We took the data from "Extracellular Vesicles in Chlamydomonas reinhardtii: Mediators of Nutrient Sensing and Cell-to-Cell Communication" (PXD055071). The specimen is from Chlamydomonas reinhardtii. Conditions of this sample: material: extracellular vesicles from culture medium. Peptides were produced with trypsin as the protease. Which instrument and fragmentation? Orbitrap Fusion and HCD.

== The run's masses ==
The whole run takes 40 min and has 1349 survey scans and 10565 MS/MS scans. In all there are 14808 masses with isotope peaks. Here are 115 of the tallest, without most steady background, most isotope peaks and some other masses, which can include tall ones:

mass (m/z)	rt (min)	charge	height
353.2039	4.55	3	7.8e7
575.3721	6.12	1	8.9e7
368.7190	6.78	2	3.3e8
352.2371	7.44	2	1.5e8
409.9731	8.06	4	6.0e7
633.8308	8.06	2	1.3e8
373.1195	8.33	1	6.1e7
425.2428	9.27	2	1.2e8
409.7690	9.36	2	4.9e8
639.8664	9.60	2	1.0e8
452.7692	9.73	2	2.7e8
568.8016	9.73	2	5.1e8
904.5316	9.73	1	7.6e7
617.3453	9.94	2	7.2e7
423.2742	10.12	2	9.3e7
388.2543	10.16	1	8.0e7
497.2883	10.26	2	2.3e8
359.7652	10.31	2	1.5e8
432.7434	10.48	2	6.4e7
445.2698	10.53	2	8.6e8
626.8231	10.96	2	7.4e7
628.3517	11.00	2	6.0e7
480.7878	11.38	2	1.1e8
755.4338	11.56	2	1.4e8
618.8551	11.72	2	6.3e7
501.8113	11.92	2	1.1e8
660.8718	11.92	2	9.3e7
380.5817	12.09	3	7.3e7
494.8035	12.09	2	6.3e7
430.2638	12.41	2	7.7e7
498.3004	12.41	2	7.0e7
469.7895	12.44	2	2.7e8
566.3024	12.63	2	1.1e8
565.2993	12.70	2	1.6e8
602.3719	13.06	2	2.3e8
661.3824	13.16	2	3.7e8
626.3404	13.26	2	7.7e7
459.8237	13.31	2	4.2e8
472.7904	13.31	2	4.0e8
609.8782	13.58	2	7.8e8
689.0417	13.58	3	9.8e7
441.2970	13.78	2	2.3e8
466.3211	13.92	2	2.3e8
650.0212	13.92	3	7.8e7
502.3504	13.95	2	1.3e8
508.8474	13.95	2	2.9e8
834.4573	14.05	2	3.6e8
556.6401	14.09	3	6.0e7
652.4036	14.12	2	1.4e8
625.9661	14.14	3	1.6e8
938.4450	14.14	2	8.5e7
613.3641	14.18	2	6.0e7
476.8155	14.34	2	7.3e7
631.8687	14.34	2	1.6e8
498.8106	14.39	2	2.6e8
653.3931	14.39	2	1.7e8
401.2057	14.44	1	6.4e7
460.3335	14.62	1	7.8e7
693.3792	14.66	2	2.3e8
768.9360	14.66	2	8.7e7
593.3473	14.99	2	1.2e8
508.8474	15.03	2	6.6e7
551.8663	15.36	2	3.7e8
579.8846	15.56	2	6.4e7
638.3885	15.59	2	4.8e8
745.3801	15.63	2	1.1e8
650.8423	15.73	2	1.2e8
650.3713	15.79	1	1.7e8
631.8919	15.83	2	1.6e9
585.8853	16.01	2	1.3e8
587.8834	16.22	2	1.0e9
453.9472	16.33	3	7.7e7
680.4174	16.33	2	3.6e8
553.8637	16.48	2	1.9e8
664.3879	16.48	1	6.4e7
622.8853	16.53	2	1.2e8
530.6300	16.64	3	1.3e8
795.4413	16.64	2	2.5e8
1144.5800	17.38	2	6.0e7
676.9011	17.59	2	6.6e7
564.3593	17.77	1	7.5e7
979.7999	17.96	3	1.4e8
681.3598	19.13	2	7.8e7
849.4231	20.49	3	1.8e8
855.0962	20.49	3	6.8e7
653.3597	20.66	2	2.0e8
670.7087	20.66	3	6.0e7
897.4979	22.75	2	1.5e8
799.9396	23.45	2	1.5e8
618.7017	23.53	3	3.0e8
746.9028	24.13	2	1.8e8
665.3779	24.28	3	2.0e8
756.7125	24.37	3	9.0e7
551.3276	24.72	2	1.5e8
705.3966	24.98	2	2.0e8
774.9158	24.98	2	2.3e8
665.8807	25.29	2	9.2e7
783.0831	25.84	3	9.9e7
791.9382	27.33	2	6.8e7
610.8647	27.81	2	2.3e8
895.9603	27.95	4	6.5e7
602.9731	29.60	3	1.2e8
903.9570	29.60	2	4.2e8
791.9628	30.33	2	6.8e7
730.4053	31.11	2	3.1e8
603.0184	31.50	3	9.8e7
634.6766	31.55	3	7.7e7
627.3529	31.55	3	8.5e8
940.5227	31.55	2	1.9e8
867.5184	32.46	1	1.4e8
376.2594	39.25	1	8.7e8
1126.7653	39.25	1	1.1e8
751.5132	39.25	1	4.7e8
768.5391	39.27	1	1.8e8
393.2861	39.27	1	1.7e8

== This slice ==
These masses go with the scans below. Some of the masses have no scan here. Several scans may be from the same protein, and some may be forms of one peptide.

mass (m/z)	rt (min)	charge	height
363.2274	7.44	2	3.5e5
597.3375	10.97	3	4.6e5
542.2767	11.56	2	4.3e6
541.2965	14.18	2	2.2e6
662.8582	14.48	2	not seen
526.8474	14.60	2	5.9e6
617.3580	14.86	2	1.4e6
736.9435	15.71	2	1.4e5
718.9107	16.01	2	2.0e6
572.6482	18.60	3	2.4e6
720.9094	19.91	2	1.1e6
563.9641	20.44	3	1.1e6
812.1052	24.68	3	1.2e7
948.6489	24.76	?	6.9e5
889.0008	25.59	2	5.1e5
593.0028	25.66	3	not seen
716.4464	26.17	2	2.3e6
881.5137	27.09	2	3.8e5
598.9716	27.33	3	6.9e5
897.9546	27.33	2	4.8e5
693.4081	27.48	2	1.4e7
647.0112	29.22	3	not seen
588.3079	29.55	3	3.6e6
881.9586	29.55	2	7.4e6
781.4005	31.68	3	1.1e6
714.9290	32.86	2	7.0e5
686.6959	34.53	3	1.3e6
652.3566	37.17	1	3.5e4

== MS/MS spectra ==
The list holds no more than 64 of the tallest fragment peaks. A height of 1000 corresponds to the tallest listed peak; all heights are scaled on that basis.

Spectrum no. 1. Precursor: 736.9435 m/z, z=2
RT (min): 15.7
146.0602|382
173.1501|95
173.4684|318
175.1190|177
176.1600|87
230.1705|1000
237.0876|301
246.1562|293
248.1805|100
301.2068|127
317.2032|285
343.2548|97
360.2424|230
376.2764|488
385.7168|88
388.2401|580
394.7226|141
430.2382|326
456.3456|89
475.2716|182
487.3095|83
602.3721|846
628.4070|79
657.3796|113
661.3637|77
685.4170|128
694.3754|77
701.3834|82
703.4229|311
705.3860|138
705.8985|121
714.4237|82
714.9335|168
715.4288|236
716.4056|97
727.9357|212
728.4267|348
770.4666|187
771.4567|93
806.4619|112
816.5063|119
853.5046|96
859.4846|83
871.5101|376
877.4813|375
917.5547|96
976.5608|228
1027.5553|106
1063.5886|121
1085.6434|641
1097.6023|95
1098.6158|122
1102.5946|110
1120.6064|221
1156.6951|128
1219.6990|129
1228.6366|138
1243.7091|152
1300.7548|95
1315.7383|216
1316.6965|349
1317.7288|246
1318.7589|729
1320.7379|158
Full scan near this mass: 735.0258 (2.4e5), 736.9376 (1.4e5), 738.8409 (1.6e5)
Leading candidate: (tmt)-SAPATLTPEK(tmt) [0.99]
Interpreted peaks: 376.2764 (y1), 602.3721 (y3), 703.4229 (y4), 816.5063 (y5), 917.5547 (y6), 1085.6434 (y8), 317.2032 (b1), 388.2401 (b2), 657.3796 (b5), 770.4666 (b6), 871.5101 (b7), 1097.6023 (b9), 487.3095 (y2-H2O), 685.4170 (y4-H2O), 853.5046 (b7-H2O), 360.2424 (a2), 727.9357 (precursor-H2O++), 728.4267 (precursor-NH3++), 230.1705 (tag ion)

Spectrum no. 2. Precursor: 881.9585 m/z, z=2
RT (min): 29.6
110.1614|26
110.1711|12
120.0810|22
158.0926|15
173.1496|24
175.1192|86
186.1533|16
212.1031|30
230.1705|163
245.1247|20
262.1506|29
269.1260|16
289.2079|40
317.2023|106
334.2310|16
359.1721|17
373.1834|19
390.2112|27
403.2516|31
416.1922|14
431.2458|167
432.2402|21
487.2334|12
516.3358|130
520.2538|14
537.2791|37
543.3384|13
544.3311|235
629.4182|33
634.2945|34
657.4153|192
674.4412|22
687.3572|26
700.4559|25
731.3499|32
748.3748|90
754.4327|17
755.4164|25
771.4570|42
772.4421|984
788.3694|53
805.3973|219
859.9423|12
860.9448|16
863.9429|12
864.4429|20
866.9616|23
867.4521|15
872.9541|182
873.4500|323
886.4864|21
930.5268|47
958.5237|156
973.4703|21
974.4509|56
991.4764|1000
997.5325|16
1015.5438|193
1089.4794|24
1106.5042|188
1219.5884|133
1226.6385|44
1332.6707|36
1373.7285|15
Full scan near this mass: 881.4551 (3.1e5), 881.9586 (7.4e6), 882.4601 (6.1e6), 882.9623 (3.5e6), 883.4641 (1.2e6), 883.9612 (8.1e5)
Leading candidate: (tmt)-SNLLDWGPNFQSR [0.99]
Interpreted peaks: 175.1192 (y1), 262.1506 (y2), 390.2112 (y3), 537.2791 (y4), 748.3748 (y6), 805.3973 (y7), 991.4764 (y8), 1106.5042 (y9), 1219.5884 (y10), 1332.6707 (y11), 317.2023 (b1), 431.2458 (b2), 544.3311 (b3), 657.4153 (b4), 772.4421 (b5), 958.5237 (b6), 1015.5438 (b7), 1226.6385 (b9), 158.0926 (y1-NH3), 245.1247 (y2-NH3), 373.1834 (y3-NH3), 520.2538 (y4-NH3), 634.2945 (y5-NH3), 731.3499 (y6-NH3), 788.3694 (y7-NH3), 973.4703 (y8-H2O), 974.4509 (y8-NH3), 487.2334 (y8-H2O++), 1089.4794 (y9-NH3), 754.4327 (b5-H2O), 755.4164 (b5-NH3), 997.5325 (b7-H2O), 289.2079 (a1), 403.2516 (a2), 516.3358 (a3), 629.4182 (a4), 930.5268 (a6), 872.9541 (precursor-H2O++), 873.4500 (precursor-NH3++), 212.1031 (int(PN)), 269.1260 (int(GPN)), 359.1721 (int(PNF)), 416.1922 (int(GPNF)), 120.0810 (imm(F)), 230.1705 (tag ion)

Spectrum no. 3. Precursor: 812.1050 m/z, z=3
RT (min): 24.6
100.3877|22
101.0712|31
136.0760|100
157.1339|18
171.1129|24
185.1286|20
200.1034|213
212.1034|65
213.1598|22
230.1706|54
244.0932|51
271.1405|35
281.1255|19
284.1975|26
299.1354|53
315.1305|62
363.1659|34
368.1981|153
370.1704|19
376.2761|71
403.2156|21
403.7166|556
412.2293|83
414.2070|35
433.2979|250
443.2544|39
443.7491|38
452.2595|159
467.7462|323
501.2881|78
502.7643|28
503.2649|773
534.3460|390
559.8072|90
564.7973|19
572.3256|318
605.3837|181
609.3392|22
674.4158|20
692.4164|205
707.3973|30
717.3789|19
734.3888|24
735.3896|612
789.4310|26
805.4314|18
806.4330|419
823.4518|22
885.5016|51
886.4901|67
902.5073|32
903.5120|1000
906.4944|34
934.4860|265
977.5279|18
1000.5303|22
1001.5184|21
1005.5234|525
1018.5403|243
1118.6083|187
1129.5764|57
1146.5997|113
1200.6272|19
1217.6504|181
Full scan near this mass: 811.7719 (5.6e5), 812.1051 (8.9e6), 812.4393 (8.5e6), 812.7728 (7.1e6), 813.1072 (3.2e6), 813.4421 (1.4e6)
Leading candidate: (tmt)-AAEAYAQAIVAQDPNSATGK(tmt) [0.99]
Interpreted peaks: 376.2761 (y1), 433.2979 (y2), 534.3460 (y3), 605.3837 (y4), 692.4164 (y5), 903.5120 (y7), 452.2595 (y7++), 1018.5403 (y8), 1146.5997 (y9), 501.2881 (b3), 572.3256 (b4), 735.3896 (b5), 806.4330 (b6), 934.4860 (b7), 1005.5234 (b8), 1118.6083 (b9), 789.4310 (y6-NH3), 885.5016 (y7-H2O), 886.4901 (y7-NH3), 443.2544 (y7-H2O++), 443.7491 (y7-NH3++), 1000.5303 (y8-H2O), 1001.5184 (y8-NH3), 1129.5764 (y9-NH3), 564.7973 (y9-H2O++), 717.3789 (b5-H2O), 707.3973 (a5), 906.4944 (a7), 977.5279 (a8), 1217.6504 (precursor++), 157.1339 (int(AI-CO)), 171.1129 (int(VA)), 185.1286 (int(AI)), 200.1034 (int(AQ)), 212.1034 (int(PN)), 213.1598 (int(IV)), 244.0932 (int(QD)), 271.1405 (int(AQA)), 281.1255 (int(PNS-H2O)), 284.1975 (int(AIV)), 299.1354 (int(PNS)), 315.1305 (int(AQD)), 363.1659 (int(YAQ)), 370.1704 (int(PNSA)), 101.0712 (imm(Q)), 136.0760 (imm(Y)), 230.1706 (tag ion)

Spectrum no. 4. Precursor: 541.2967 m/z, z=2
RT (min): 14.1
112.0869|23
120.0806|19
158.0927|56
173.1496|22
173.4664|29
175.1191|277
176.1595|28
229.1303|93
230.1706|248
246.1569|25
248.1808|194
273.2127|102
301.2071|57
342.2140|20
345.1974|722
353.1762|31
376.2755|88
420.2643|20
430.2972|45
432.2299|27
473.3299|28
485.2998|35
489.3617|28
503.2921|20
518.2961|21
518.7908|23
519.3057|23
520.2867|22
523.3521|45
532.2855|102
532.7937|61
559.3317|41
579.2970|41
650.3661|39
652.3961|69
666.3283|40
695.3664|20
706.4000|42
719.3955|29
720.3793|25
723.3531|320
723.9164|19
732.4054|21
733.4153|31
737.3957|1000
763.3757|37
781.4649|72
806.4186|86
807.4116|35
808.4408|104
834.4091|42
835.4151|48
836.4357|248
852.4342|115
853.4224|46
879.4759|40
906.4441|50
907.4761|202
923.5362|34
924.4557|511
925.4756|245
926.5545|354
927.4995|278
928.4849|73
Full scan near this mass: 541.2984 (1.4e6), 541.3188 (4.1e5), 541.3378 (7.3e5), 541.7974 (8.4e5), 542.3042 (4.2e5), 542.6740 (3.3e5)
Leading candidate: (tmt)-N(deam)SFSGLAR [0.99]
Interpreted peaks: 175.1191 (y1), 246.1569 (y2), 503.2921 (y5), 650.3661 (y6), 737.3957 (y7), 345.1974 (b1), 432.2299 (b2), 579.2970 (b3), 666.3283 (b4), 723.3531 (b5), 836.4357 (b6), 907.4761 (b7), 158.0927 (y1-NH3), 229.1303 (y2-NH3), 342.2140 (y3-NH3), 808.4408 (a6), 879.4759 (a7), 532.2855 (precursor-H2O++), 112.0869 (imm(R-NH3)), 120.0806 (imm(F)), 230.1706 (tag ion)

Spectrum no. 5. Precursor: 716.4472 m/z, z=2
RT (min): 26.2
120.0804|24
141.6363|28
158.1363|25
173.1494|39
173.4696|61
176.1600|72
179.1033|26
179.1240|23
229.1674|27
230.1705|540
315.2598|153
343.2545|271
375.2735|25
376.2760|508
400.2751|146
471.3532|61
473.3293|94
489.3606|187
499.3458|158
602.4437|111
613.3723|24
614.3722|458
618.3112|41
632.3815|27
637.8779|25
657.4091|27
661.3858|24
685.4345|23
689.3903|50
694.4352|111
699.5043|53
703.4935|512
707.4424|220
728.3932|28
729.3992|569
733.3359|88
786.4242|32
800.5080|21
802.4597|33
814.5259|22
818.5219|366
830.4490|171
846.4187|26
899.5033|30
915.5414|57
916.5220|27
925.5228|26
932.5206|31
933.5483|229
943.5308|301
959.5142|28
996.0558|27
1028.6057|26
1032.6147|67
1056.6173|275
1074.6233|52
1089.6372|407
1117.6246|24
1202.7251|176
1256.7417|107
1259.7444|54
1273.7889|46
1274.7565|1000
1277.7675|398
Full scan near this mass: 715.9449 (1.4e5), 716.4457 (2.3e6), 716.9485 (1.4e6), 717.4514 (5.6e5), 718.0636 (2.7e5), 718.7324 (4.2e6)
Leading candidate: (tmt)-LGVDDTLIK(tmt) [0.99]
Interpreted peaks: 376.2760 (y1), 489.3606 (y2), 602.4437 (y3), 703.4935 (y4), 818.5219 (y5), 933.5483 (y6), 1032.6147 (y7), 1089.6372 (y8), 343.2545 (b1), 400.2751 (b2), 499.3458 (b3), 614.3722 (b4), 729.3992 (b5), 830.4490 (b6), 943.5308 (b7), 1056.6173 (b8), 800.5080 (y5-H2O), 915.5414 (y6-H2O), 916.5220 (y6-NH3), 925.5228 (b7-H2O), 315.2598 (a1), 471.3532 (a3), 707.4424 (precursor-H2O++), 230.1705 (tag ion)

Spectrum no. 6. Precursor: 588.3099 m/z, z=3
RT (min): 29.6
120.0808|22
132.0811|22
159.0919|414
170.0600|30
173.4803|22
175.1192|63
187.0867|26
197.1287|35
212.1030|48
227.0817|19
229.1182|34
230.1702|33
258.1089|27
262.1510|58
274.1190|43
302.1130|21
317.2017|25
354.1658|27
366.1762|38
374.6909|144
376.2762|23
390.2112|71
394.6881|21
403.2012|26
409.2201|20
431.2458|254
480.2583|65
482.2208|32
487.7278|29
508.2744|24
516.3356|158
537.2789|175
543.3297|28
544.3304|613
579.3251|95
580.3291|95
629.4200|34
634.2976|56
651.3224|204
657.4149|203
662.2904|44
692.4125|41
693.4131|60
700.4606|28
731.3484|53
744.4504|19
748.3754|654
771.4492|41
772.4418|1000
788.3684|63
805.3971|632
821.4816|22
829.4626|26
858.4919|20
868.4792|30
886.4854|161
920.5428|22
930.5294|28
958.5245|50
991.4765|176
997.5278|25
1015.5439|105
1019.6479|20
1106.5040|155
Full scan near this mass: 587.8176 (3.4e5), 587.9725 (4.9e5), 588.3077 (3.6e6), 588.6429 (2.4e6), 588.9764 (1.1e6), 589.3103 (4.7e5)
Same neutral mass as scan 2, at another charge and at about the same time. Recurring here: that scan's y1, y2, y3, y4, y6, y7, y8 and y9.
Leading candidate: (tmt)-SNLLDWGPNFQSR [0.99]
Interpreted peaks: 175.1192 (y1), 262.1510 (y2), 390.2112 (y3), 537.2789 (y4), 651.3224 (y5), 748.3754 (y6), 374.6909 (y6++), 805.3971 (y7), 403.2012 (y7++), 991.4765 (y8), 1106.5040 (y9), 317.2017 (b1), 431.2458 (b2), 544.3304 (b3), 657.4149 (b4), 772.4418 (b5), 958.5245 (b6), 1015.5439 (b7), 634.2976 (y5-NH3), 731.3484 (y6-NH3), 366.1762 (y6-NH3++), 788.3684 (y7-NH3), 394.6881 (y7-NH3++), 487.7278 (y8-NH3++), 997.5278 (b7-H2O), 516.3356 (a3), 629.4200 (a4), 744.4504 (a5), 930.5294 (a6), 212.1030 (int(PN)), 229.1182 (int(LD)), 274.1190 (int(DW-CO)), 302.1130 (int(DW)), 120.0808 (imm(F)), 159.0919 (imm(W)), 230.1702 (tag ion)

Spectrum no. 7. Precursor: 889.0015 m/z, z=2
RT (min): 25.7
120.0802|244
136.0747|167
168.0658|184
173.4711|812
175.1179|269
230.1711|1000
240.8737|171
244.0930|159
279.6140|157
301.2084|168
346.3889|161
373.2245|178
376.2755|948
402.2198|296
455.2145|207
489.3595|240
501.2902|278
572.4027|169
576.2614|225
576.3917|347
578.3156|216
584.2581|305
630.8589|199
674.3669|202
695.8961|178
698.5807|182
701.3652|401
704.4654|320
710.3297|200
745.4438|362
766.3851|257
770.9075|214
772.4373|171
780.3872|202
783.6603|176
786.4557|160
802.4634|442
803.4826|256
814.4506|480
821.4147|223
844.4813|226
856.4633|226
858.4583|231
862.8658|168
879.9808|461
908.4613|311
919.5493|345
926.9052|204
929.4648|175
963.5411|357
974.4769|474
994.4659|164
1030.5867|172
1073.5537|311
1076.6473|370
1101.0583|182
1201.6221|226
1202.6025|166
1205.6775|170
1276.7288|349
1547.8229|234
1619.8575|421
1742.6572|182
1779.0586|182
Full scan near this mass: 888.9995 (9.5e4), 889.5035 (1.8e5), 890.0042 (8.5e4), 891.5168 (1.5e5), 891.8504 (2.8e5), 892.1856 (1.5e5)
Leading candidate: (tmt)-GDVAELC(cam)VQSLK(tmt) [0.99]
Interpreted peaks: 376.2755 (y1), 489.3595 (y2), 576.3917 (y3), 963.5411 (y6), 1076.6473 (y7), 1205.6775 (y8), 1276.7288 (y9), 402.2198 (b2), 501.2902 (b3), 701.3652 (b5), 814.4506 (b6), 974.4769 (b7), 1073.5537 (b8), 1201.6221 (b9), 786.4557 (a6), 879.9808 (precursor-H2O++), 230.1711 (tag ion)

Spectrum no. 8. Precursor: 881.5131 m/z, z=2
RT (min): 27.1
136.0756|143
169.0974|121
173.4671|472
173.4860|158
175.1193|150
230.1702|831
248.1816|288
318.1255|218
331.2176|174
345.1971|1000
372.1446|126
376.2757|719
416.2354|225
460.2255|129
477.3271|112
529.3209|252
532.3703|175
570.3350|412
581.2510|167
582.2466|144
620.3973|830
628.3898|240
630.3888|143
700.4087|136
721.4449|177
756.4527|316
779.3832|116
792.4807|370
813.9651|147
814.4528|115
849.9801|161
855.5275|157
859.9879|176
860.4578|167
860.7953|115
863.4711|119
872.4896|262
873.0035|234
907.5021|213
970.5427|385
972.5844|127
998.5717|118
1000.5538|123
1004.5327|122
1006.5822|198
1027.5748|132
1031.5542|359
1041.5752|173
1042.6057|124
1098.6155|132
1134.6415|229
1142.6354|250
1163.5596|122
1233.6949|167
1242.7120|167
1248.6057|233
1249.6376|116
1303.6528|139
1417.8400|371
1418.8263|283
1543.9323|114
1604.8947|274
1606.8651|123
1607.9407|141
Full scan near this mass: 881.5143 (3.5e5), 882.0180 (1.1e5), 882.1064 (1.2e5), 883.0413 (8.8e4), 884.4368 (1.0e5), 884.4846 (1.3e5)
Leading candidate: (tmt)-N(deam)AIVQVDATPFK(tmt) [0.99]
Interpreted peaks: 376.2757 (y1), 620.3973 (y3), 721.4449 (y4), 792.4807 (y5), 907.5021 (y6), 1006.5822 (y7), 1134.6415 (y8), 1233.6949 (y9), 1417.8400 (y11), 345.1971 (b1), 416.2354 (b2), 529.3209 (b3), 628.3898 (b4), 756.4527 (b5), 855.5275 (b6), 970.5427 (b7), 1041.5752 (b8), 1142.6354 (b9), 700.4087 (y11-H2O++), 873.0035 (precursor-NH3++), 230.1702 (tag ion)

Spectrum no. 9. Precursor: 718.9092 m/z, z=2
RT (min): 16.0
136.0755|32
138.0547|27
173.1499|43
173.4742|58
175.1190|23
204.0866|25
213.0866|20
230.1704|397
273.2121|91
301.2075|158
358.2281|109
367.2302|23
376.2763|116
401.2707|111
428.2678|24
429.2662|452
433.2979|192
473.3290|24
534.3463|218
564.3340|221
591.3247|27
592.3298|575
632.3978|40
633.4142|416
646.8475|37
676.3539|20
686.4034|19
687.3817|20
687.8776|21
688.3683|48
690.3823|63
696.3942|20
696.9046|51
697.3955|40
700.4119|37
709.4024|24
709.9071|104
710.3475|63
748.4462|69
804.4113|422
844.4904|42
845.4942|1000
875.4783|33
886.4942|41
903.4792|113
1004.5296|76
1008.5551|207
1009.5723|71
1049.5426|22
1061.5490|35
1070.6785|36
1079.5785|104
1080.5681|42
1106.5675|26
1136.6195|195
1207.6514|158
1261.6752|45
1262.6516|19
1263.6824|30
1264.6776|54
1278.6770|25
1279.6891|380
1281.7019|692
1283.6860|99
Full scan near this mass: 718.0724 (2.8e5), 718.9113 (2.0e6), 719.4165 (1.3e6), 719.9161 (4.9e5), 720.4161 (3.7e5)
Leading candidate: (tmt)-AGAYPDVTGK(tmt) [0.99]
Interpreted peaks: 376.2763 (y1), 433.2979 (y2), 534.3463 (y3), 633.4142 (y4), 748.4462 (y5), 845.4942 (y6), 1008.5551 (y7), 1136.6195 (y9), 301.2075 (b1), 358.2281 (b2), 429.2662 (b3), 592.3298 (b4), 804.4113 (b6), 903.4792 (b7), 1004.5296 (b8), 1061.5490 (b9), 273.2121 (a1), 401.2707 (a3), 564.3340 (a4), 875.4783 (a7), 709.9071 (precursor-H2O++), 213.0866 (int(PD)), 136.0755 (imm(Y)), 230.1704 (tag ion)

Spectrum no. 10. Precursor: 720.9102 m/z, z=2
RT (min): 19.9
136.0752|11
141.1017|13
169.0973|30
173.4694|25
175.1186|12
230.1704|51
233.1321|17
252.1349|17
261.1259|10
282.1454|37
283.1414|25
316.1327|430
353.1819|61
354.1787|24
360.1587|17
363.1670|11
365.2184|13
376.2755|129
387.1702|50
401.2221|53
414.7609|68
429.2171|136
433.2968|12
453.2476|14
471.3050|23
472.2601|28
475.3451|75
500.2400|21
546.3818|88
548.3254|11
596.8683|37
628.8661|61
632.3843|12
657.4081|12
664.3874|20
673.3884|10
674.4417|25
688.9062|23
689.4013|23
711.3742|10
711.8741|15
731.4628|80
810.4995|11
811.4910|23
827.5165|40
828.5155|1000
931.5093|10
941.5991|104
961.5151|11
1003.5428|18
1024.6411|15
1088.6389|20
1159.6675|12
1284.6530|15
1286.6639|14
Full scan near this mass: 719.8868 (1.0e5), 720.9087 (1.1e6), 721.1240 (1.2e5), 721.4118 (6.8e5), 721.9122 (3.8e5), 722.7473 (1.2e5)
Leading candidate: (ac)-AAPAM(ox)LPGQAVK(tmt) [0.99]
Interpreted peaks: 376.2755 (y1), 475.3451 (y2), 546.3818 (y3), 674.4417 (y4), 731.4628 (y5), 828.5155 (y6), 414.7609 (y6++), 941.5991 (y7), 471.3050 (y7++), 1088.6389 (y8), 1159.6675 (y9), 628.8661 (y10++), 664.3874 (y11++), 282.1454 (b3), 353.1819 (b4), 657.4081 (y4-NH3), 811.4910 (y6-NH3), 1024.6411 (y8-CH4SO), 596.8683 (y10-CH4SO++), 632.3843 (y11-CH4SO++), 688.9062 (precursor-CH4SO++), 141.1017 (int(AP-CO)), 169.0973 (int(AP)), 233.1321 (int(M(ox)L-CO)), 261.1259 (int(M(ox)L)), 283.1414 (int(PGQ)), 316.1327 (int(PAM(ox))), 354.1787 (int(PGQA)), 387.1702 (int(APAM(ox))), 429.2171 (int(PAM(ox)L)), 453.2476 (int(PGQAV)), 230.1704 (tag ion)

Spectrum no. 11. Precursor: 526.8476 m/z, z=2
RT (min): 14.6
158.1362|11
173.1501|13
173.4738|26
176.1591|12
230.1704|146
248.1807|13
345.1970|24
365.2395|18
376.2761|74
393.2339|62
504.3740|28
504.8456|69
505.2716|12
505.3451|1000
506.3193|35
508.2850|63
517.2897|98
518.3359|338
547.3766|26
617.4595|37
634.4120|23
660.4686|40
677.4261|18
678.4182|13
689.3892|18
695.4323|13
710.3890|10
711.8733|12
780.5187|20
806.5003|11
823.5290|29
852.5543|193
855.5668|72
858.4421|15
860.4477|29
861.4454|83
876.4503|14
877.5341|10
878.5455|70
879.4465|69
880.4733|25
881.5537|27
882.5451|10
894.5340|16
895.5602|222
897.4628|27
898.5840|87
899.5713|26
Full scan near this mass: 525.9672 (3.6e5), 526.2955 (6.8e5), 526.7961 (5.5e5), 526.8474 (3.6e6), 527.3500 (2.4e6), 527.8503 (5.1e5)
Leading candidate: unassigned

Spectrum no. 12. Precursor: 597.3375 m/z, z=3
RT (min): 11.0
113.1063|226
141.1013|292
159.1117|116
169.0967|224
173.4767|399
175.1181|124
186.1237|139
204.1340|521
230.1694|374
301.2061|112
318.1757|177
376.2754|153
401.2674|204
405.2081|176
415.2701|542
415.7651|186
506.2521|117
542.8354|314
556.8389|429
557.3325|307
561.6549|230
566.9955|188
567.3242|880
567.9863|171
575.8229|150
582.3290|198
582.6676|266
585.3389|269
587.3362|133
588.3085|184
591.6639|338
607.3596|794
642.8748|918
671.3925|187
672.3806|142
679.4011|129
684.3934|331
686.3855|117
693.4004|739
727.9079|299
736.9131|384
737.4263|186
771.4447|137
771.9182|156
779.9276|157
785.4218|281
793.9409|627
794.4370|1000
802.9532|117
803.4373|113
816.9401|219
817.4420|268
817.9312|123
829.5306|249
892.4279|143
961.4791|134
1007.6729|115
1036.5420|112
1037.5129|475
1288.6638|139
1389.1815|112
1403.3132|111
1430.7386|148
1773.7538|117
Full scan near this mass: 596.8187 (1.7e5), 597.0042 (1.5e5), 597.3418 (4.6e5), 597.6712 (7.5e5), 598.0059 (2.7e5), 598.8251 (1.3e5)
Leading candidate: unidentified

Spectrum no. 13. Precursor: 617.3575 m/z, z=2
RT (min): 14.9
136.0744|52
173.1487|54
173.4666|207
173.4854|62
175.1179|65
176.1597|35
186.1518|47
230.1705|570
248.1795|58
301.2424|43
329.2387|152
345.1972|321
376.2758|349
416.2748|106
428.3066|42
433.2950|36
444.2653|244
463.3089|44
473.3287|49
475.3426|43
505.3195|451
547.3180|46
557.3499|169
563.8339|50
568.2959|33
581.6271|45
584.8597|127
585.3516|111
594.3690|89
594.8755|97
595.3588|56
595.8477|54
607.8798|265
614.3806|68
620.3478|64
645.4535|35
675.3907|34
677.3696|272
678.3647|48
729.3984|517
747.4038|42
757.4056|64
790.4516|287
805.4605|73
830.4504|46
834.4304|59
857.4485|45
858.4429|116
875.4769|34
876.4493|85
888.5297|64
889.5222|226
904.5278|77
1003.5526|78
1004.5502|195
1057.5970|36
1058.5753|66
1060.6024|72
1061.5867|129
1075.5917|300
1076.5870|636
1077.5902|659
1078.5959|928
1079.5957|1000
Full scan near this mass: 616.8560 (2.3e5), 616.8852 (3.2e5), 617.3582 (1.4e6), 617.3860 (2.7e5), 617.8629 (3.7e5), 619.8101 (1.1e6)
Leading candidate: (tmt)-DVLGDEK(tmt) [0.95]
Interpreted peaks: 376.2758 (y1), 505.3195 (y2), 620.3478 (y3), 677.3696 (y4), 790.4516 (y5), 889.5222 (y6), 345.1972 (b1), 444.2653 (b2), 557.3499 (b3), 729.3984 (b5), 858.4429 (b6), 416.2748 (a2), 830.4504 (a6), 230.1705 (tag ion)

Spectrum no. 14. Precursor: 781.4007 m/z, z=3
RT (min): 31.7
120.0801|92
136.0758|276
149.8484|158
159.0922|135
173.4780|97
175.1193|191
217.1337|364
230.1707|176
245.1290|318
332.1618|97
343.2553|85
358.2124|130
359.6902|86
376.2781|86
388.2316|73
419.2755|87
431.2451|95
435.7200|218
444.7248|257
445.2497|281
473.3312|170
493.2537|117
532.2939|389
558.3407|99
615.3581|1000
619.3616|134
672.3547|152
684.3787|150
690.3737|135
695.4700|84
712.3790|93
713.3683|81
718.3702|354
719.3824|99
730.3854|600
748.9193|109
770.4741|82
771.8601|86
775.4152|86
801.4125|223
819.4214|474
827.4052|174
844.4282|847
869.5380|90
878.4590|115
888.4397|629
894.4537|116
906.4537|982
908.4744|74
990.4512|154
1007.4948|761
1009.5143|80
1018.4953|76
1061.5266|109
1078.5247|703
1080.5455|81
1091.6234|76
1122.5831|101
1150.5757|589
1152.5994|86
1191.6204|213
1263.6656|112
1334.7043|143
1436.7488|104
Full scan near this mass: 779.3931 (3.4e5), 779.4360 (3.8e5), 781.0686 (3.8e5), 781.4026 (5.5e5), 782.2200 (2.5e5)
Leading candidate: (tmt)-SNTWTSPFLAYNN(deam)GLGGGVR with an M+1 precursor [0.90]
Interpreted peaks: 175.1193 (y1), 388.2316 (y4), 445.2497 (y5), 558.3407 (y6), 615.3581 (y7), 730.3854 (y8), 844.4282 (y9), 1007.4948 (y10), 1078.5247 (y11), 1191.6204 (y12), 431.2451 (b2), 532.2939 (b3), 718.3702 (b4), 819.4214 (b5), 906.4537 (b6), 1150.5757 (b8), 1263.6656 (b9), 1334.7043 (b10), 827.4052 (y9-NH3), 801.4125 (b5-H2O), 888.4397 (b6-H2O), 690.3737 (a4), 878.4590 (a6), 1122.5831 (a8), 217.1337 (int(PF-CO)), 245.1290 (int(PF)), 332.1618 (int(SPF)), 358.2124 (int(PFL)), 120.0801 (imm(F)), 136.0758 (imm(Y)), 159.0922 (imm(W)), 230.1707 (tag ion)

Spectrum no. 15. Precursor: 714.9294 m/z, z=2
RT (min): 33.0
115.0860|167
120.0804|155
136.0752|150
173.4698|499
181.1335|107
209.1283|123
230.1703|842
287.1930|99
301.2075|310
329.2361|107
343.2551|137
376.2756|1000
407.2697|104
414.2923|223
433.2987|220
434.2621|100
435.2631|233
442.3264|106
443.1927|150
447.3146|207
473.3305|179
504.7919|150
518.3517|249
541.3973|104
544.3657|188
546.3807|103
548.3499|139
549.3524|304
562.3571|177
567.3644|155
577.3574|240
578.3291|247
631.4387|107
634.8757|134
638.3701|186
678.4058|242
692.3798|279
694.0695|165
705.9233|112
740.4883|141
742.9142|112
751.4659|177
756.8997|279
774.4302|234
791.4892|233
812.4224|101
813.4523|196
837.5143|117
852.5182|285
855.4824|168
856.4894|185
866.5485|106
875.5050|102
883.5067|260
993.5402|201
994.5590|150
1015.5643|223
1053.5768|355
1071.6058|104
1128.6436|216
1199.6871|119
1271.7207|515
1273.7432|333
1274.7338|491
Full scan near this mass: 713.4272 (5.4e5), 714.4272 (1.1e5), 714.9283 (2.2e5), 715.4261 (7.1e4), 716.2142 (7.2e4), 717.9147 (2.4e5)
Leading candidate: (tmt)-ALYTLFDK(tmt) [0.98]
Interpreted peaks: 376.2756 (y1), 638.3701 (y3), 751.4659 (y4), 852.5182 (y5), 1015.5643 (y6), 1128.6436 (y7), 301.2075 (b1), 414.2923 (b2), 577.3574 (b3), 678.4058 (b4), 791.4892 (b5), 1053.5768 (b7), 549.3524 (a3), 705.9233 (precursor-H2O++), 120.0804 (imm(F)), 136.0752 (imm(Y)), 230.1703 (tag ion)

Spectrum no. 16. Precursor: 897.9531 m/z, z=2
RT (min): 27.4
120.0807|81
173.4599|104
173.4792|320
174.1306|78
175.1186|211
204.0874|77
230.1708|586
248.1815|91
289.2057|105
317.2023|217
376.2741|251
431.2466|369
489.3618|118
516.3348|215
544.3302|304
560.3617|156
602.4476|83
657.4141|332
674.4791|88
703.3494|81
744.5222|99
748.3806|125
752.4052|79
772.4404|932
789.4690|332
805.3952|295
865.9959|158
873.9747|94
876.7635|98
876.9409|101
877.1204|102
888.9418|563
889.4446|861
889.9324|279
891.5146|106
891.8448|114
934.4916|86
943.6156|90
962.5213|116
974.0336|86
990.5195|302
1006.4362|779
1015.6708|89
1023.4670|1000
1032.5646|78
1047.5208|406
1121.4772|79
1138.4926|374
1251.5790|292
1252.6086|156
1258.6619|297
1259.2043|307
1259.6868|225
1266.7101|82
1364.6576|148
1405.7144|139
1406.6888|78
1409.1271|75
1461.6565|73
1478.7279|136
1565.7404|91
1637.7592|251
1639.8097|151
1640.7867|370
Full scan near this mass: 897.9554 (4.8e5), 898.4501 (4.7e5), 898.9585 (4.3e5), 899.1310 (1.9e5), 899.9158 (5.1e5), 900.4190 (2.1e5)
Relative to scan 6, the neutral mass is about 31.98 Da heavier. Shared peaks include scan 6's b1, b2, b3, b4, b5, y1, y6 and y7. Moved by the same mass: that scan's b6 to 990.5195, b7 to 1047.5208, y8 to 1023.4670, y9 to 1138.4926.
Leading candidate: (tmt)-SNLLDW(diox)GPNFQSR [0.90]
Interpreted peaks: 175.1186 (y1), 748.3806 (y6), 805.3952 (y7), 1023.4670 (y8), 1138.4926 (y9), 1251.5790 (y10), 1364.6576 (y11), 317.2023 (b1), 431.2466 (b2), 544.3302 (b3), 657.4141 (b4), 772.4404 (b5), 990.5195 (b6), 1047.5208 (b7), 1006.4362 (y8-NH3), 1121.4772 (y9-NH3), 289.2057 (a1), 516.3348 (a3), 962.5213 (a6), 888.9418 (precursor-H2O++), 889.4446 (precursor-NH3++), 120.0807 (imm(F)), 230.1708 (tag ion)

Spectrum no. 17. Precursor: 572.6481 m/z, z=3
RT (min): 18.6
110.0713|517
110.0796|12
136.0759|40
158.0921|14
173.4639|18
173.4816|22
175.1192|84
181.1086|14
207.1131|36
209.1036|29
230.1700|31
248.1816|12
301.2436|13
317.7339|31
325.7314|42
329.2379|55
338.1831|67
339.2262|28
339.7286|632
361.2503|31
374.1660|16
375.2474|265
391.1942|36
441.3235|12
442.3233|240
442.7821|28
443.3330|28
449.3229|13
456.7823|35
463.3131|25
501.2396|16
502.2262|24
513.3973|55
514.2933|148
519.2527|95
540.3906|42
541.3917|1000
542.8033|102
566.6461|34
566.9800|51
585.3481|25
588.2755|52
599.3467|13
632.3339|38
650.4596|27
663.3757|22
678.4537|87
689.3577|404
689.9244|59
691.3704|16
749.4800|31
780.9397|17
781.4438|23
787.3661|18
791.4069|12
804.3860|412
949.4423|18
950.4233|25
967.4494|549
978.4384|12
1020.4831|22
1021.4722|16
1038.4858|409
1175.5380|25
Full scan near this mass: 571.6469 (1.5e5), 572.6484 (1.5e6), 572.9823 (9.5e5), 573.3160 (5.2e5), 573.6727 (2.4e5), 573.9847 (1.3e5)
Leading candidate: (tmt)-VLVHAYN(deam)GIQSER [0.99]
Interpreted peaks: 175.1192 (y1), 391.1942 (y3), 519.2527 (y4), 632.3339 (y5), 689.3577 (y6), 804.3860 (y7), 967.4494 (y8), 1038.4858 (y9), 1175.5380 (y10), 588.2755 (y10++), 329.2379 (b1), 442.3233 (b2), 541.3917 (b3), 678.4537 (b4), 339.7286 (b4++), 375.2474 (b5++), 456.7823 (b6++), 514.2933 (b7++), 542.8033 (b8++), 599.3467 (b9++), 663.3757 (b10++), 158.0921 (y1-NH3), 374.1660 (y3-NH3), 501.2396 (y4-H2O), 502.2262 (y4-NH3), 787.3661 (y7-NH3), 949.4423 (y8-H2O), 950.4233 (y8-NH3), 1020.4831 (y9-H2O), 301.2436 (a1), 513.3973 (a3), 650.4596 (a4), 566.6461 (precursor-H2O+++), 181.1086 (int(HA-CO)), 209.1036 (int(HA)), 110.0713 (imm(H)), 136.0759 (imm(Y)), 230.1700 (tag ion), 566.9800 (precursor-H2O+++ iso1)

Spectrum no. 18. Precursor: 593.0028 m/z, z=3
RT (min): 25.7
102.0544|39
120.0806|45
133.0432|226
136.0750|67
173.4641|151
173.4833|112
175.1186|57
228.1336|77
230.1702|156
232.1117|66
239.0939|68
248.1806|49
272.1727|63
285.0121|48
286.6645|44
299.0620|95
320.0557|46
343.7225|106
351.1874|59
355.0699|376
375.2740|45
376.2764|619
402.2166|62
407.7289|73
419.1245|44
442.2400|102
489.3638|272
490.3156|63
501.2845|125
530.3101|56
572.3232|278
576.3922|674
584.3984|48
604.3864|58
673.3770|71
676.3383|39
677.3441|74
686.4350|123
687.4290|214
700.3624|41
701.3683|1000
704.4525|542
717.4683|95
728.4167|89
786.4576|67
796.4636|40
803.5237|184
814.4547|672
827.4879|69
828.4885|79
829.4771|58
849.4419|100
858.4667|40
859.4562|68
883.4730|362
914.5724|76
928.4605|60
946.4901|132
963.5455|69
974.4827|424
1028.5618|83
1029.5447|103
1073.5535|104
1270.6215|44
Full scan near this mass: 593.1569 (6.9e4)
Same neutral mass as scan 7, at another charge and at about the same time. The peaks in common include that scan's b5, b6, b7, b8, y1, y2, y3 and y6.
Leading candidate: (tmt)-GDVAELC(cam)VQSLK(tmt) [0.99]
Interpreted peaks: 376.2764 (y1), 489.3638 (y2), 576.3922 (y3), 704.4525 (y4), 803.5237 (y5), 963.5455 (y6), 402.2166 (b2), 501.2845 (b3), 572.3232 (b4), 701.3683 (b5), 814.4547 (b6), 974.4827 (b7), 1073.5535 (b8), 686.4350 (y4-H2O), 687.4290 (y4-NH3), 343.7225 (y4-H2O++), 530.3101 (y7-NH3++), 1270.6215 (b10-H2O), 673.3770 (a5), 786.4576 (a6), 946.4901 (a7), 228.1336 (int(VQ)), 102.0544 (imm(E)), 133.0432 (imm(C(cam))), 230.1702 (tag ion)

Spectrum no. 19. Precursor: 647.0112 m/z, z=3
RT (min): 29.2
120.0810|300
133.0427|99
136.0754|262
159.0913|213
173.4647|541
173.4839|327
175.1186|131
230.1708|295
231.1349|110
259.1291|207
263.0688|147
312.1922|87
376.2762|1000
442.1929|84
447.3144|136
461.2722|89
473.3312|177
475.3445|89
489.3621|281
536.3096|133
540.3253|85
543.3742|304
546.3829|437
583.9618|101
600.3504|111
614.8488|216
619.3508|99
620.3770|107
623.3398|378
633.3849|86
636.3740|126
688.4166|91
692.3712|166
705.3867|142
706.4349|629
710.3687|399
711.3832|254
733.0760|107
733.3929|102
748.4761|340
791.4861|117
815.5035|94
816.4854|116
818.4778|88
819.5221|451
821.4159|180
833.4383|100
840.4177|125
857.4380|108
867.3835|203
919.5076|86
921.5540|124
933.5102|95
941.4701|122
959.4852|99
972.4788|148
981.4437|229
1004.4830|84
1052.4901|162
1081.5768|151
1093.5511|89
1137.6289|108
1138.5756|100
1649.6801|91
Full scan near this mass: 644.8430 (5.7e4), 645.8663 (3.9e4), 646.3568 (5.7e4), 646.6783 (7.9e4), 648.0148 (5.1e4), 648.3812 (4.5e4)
Leading candidate: (tmt)-TIVYIM(ox)DFSSC(cam)K(tmt) with an M+1 precursor [0.99]
Interpreted peaks: 376.2762 (y1), 536.3096 (y2), 623.3398 (y3), 710.3687 (y4), 857.4380 (y5), 972.4788 (y6), 543.3742 (b3), 706.4349 (b4), 819.5221 (b5), 1081.5768 (b7), 692.3712 (y4-H2O), 840.4177 (y5-NH3), 688.4166 (b4-H2O), 120.0810 (imm(F)), 133.0427 (imm(C(cam))), 136.0754 (imm(Y)), 230.1708 (tag ion)

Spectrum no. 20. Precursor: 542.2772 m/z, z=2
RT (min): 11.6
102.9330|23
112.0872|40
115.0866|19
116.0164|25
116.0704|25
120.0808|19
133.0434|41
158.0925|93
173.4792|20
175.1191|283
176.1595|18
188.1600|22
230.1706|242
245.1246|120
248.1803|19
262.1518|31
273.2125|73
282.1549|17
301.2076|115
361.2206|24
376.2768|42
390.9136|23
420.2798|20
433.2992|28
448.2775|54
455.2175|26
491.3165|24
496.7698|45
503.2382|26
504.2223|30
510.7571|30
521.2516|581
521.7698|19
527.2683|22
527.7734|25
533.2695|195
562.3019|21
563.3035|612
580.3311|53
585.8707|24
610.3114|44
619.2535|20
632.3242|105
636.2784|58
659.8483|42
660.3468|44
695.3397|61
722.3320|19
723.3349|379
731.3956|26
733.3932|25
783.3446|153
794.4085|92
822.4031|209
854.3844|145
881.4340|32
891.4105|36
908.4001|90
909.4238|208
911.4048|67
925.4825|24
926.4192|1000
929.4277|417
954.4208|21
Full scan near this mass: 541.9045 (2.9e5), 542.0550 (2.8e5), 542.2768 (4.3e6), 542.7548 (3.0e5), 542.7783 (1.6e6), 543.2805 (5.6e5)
Leading candidate: (tmt)-AFDC(cam)VSR [0.99]
Interpreted peaks: 175.1191 (y1), 262.1518 (y2), 361.2206 (y3), 521.2516 (y4), 636.2784 (y5), 783.3446 (y6), 301.2076 (b1), 448.2775 (b2), 563.3035 (b3), 723.3349 (b4), 822.4031 (b5), 158.0925 (y1-NH3), 245.1246 (y2-NH3), 503.2382 (y4-H2O), 504.2223 (y4-NH3), 619.2535 (y5-NH3), 273.2125 (a1), 420.2798 (a2), 695.3397 (a4), 794.4085 (a5), 533.2695 (precursor-H2O++), 112.0872 (imm(R-NH3)), 120.0808 (imm(F)), 133.0434 (imm(C(cam))), 230.1706 (tag ion)

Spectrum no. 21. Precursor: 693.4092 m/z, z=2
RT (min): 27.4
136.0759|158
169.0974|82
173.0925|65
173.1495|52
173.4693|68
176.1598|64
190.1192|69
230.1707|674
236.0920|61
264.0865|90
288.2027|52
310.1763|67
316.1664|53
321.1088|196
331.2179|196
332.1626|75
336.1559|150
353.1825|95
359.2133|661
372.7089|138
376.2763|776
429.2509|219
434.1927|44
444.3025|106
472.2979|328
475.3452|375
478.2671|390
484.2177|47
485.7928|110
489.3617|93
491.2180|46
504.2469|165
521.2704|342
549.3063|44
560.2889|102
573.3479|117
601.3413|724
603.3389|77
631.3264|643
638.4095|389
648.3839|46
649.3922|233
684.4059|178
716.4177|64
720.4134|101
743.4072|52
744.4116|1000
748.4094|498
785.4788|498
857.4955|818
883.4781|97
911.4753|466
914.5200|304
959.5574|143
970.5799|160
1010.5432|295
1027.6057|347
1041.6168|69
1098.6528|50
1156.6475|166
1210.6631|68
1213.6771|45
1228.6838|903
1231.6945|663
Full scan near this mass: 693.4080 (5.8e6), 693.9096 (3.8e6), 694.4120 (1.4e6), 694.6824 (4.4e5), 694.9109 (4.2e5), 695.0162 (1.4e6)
Leading candidate: (tmt)-ELEFYVK(tmt) [0.99]
Interpreted peaks: 376.2763 (y1), 475.3452 (y2), 638.4095 (y3), 785.4788 (y4), 914.5200 (y5), 1027.6057 (y6), 359.2133 (b1), 472.2979 (b2), 601.3413 (b3), 748.4094 (b4), 911.4753 (b5), 1010.5432 (b6), 331.2179 (a1), 444.3025 (a2), 573.3479 (a3), 720.4134 (a4), 883.4781 (a5), 684.4059 (precursor-H2O++), 136.0759 (imm(Y)), 230.1707 (tag ion)

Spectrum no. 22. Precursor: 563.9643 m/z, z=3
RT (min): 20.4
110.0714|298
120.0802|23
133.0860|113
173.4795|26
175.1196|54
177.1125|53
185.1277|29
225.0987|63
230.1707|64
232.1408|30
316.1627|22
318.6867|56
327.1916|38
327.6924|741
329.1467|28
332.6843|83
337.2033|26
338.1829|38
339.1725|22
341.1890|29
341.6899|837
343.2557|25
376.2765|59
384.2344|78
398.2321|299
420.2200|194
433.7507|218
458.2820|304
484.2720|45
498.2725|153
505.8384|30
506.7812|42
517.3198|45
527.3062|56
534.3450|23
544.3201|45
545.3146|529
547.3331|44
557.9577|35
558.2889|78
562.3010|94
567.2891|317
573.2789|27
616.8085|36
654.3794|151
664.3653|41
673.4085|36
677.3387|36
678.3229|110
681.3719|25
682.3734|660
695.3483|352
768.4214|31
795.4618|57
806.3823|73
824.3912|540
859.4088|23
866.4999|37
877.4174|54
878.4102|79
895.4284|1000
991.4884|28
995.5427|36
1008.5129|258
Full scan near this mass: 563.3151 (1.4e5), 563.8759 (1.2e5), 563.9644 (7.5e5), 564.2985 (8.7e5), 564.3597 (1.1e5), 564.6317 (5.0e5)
Leading candidate: (tmt)-LDSHLAEQFSTGR [0.99]
Interpreted peaks: 175.1196 (y1), 232.1408 (y2), 420.2200 (y4), 567.2891 (y5), 695.3483 (y6), 824.3912 (y7), 895.4284 (y8), 1008.5129 (y9), 616.8085 (y11++), 343.2557 (b1), 458.2820 (b2), 545.3146 (b3), 682.3734 (b4), 341.6899 (b4++), 795.4618 (b5), 398.2321 (b5++), 866.4999 (b6), 433.7507 (b6++), 995.5427 (b7), 498.2725 (b7++), 562.3010 (b8++), 316.1627 (y3-NH3), 677.3387 (y6-H2O), 678.3229 (y6-NH3), 339.1725 (y6-H2O++), 806.3823 (y7-H2O), 877.4174 (y8-H2O), 878.4102 (y8-NH3), 991.4884 (y9-NH3), 527.3062 (b3-H2O), 664.3653 (b4-H2O), 332.6843 (b4-H2O++), 517.3198 (a3), 654.3794 (a4), 557.9577 (precursor-H2O+++), 558.2889 (precursor-NH3+++), 185.1277 (int(LA)), 225.0987 (int(SH)), 329.1467 (int(AEQ)), 338.1829 (int(SHL)), 110.0714 (imm(H)), 120.0802 (imm(F)), 230.1707 (tag ion)

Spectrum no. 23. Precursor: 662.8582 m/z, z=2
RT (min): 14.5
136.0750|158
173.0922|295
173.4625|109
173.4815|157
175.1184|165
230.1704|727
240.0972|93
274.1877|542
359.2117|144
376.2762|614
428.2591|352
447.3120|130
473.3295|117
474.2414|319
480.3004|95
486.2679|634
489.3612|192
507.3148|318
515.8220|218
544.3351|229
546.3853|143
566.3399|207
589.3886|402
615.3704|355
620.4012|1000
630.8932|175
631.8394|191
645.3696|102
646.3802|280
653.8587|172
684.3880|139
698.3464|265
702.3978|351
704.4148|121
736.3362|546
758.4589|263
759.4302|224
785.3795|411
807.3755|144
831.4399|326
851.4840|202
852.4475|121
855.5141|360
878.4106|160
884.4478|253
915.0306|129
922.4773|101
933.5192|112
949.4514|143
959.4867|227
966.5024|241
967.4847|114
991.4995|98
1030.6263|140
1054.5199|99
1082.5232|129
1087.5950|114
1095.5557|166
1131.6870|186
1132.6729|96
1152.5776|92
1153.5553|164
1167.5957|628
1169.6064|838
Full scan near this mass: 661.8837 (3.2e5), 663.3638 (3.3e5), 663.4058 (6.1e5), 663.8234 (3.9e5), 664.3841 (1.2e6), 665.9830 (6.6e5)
Leading candidate: (tmt)-EDFDAAAK(tmt) [0.90]
Interpreted peaks: 376.2762 (y1), 447.3120 (y2), 589.3886 (y4), 704.4148 (y5), 851.4840 (y6), 966.5024 (y7), 359.2117 (b1), 474.2414 (b2), 736.3362 (b4), 807.3755 (b5), 878.4106 (b6), 949.4514 (b7), 653.8587 (precursor-H2O++), 230.1704 (tag ion)

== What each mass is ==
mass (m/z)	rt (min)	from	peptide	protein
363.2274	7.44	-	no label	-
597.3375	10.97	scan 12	no label	-
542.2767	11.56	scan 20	(tmt)-AFDC(cam)VSR	NAD(P)-binding domain-containing protein (A0A2K3DPM9)
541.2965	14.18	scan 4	(tmt)-N(deam)SFSGLAR	h43
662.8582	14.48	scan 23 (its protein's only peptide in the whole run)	(tmt)-EDFDAAAK(tmt)	Uncharacterized protein (A8JGS4) (rests on one peptide)
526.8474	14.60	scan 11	no label	-
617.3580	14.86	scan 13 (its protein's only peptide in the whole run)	(tmt)-DVLGDEK(tmt)	Pyruvate dehydrogenase E1 component subunit alpha (A0A2K3E272) (rests on one peptide)
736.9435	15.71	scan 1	(tmt)-SAPATLTPEK(tmt)	Autolysin (P31178)
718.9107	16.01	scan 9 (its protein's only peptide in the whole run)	(tmt)-AGAYPDVTGK(tmt)	Uncharacterized protein (A0A2K3D8S7) (rests on one peptide)
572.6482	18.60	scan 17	(tmt)-VLVHAYN(deam)GIQSER	Autolysin (P31178)
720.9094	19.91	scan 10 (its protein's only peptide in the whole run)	(ac)-AAPAM(ox)LPGQAVK(tmt)	D1BLIC (rests on one peptide)
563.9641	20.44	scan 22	(tmt)-LDSHLAEQFSTGR	40S ribosomal protein S8 (A8HVQ1)
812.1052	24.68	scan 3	(tmt)-AAEAYAQAIVAQDPNSATGK(tmt)	Autolysin (P31178)
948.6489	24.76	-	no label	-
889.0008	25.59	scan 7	(tmt)-GDVAELC(cam)VQSLK(tmt)	NAD(P)-binding domain-containing protein (A0A2K3DPM9)
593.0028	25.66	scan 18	(tmt)-GDVAELC(cam)VQSLK(tmt)	NAD(P)-binding domain-containing protein (A0A2K3DPM9)
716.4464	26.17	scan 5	(tmt)-LGVDDTLIK(tmt)	NAD(P)-binding domain-containing protein (A0A2K3DPM9)
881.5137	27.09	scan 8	(tmt)-N(deam)AIVQVDATPFK(tmt)	40S ribosomal protein S8 (A8HVQ1)
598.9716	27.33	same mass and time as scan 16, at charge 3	(tmt)-SNLLDW(diox)GPNFQSR	Autolysin (P31178)
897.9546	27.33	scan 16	(tmt)-SNLLDW(diox)GPNFQSR	Autolysin (P31178)
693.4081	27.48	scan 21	(tmt)-ELEFYVK(tmt)	40S ribosomal protein S8 (A8HVQ1)
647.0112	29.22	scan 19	(tmt)-TIVYIM(ox)DFSSC(cam)K(tmt) with an M+1 precursor	Autolysin (P31178)
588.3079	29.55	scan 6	(tmt)-SNLLDWGPNFQSR	Autolysin (P31178)
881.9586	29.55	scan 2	(tmt)-SNLLDWGPNFQSR	Autolysin (P31178)
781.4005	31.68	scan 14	(tmt)-SNTWTSPFLAYNN(deam)GLGGGVR with an M+1 precursor	Autolysin (P31178)
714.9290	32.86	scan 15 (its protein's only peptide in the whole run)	(tmt)-ALYTLFDK(tmt)	Succinate--CoA ligase [ADP-forming] subunit beta, mitochondrial (A8IQ05) (rests on one peptide)
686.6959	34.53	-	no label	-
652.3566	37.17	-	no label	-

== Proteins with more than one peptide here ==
- Scans 1, 2, 3, 6, 14, 16, 17 and 19: 6 peptides of Autolysin (P31178). These scans cover residues 195-206, 211-220, 320-339, 541-553 and 559-591 of its 638 residues.
- Scans 5, 7, 18 and 20: 3 peptides of NAD(P)-binding domain-containing protein (CHLRE_06g279850v5, A0A2K3DPM9). These scans cover residues 198-206, 215-226 and 234-240 of its 271 residues.
- Scans 8, 21 and 22: 3 peptides of 40S ribosomal protein S8 (CHLRE_06g272800v5, A8HVQ1). These scans cover residues 100-111, 156-168 and 192-198 of its 208 residues.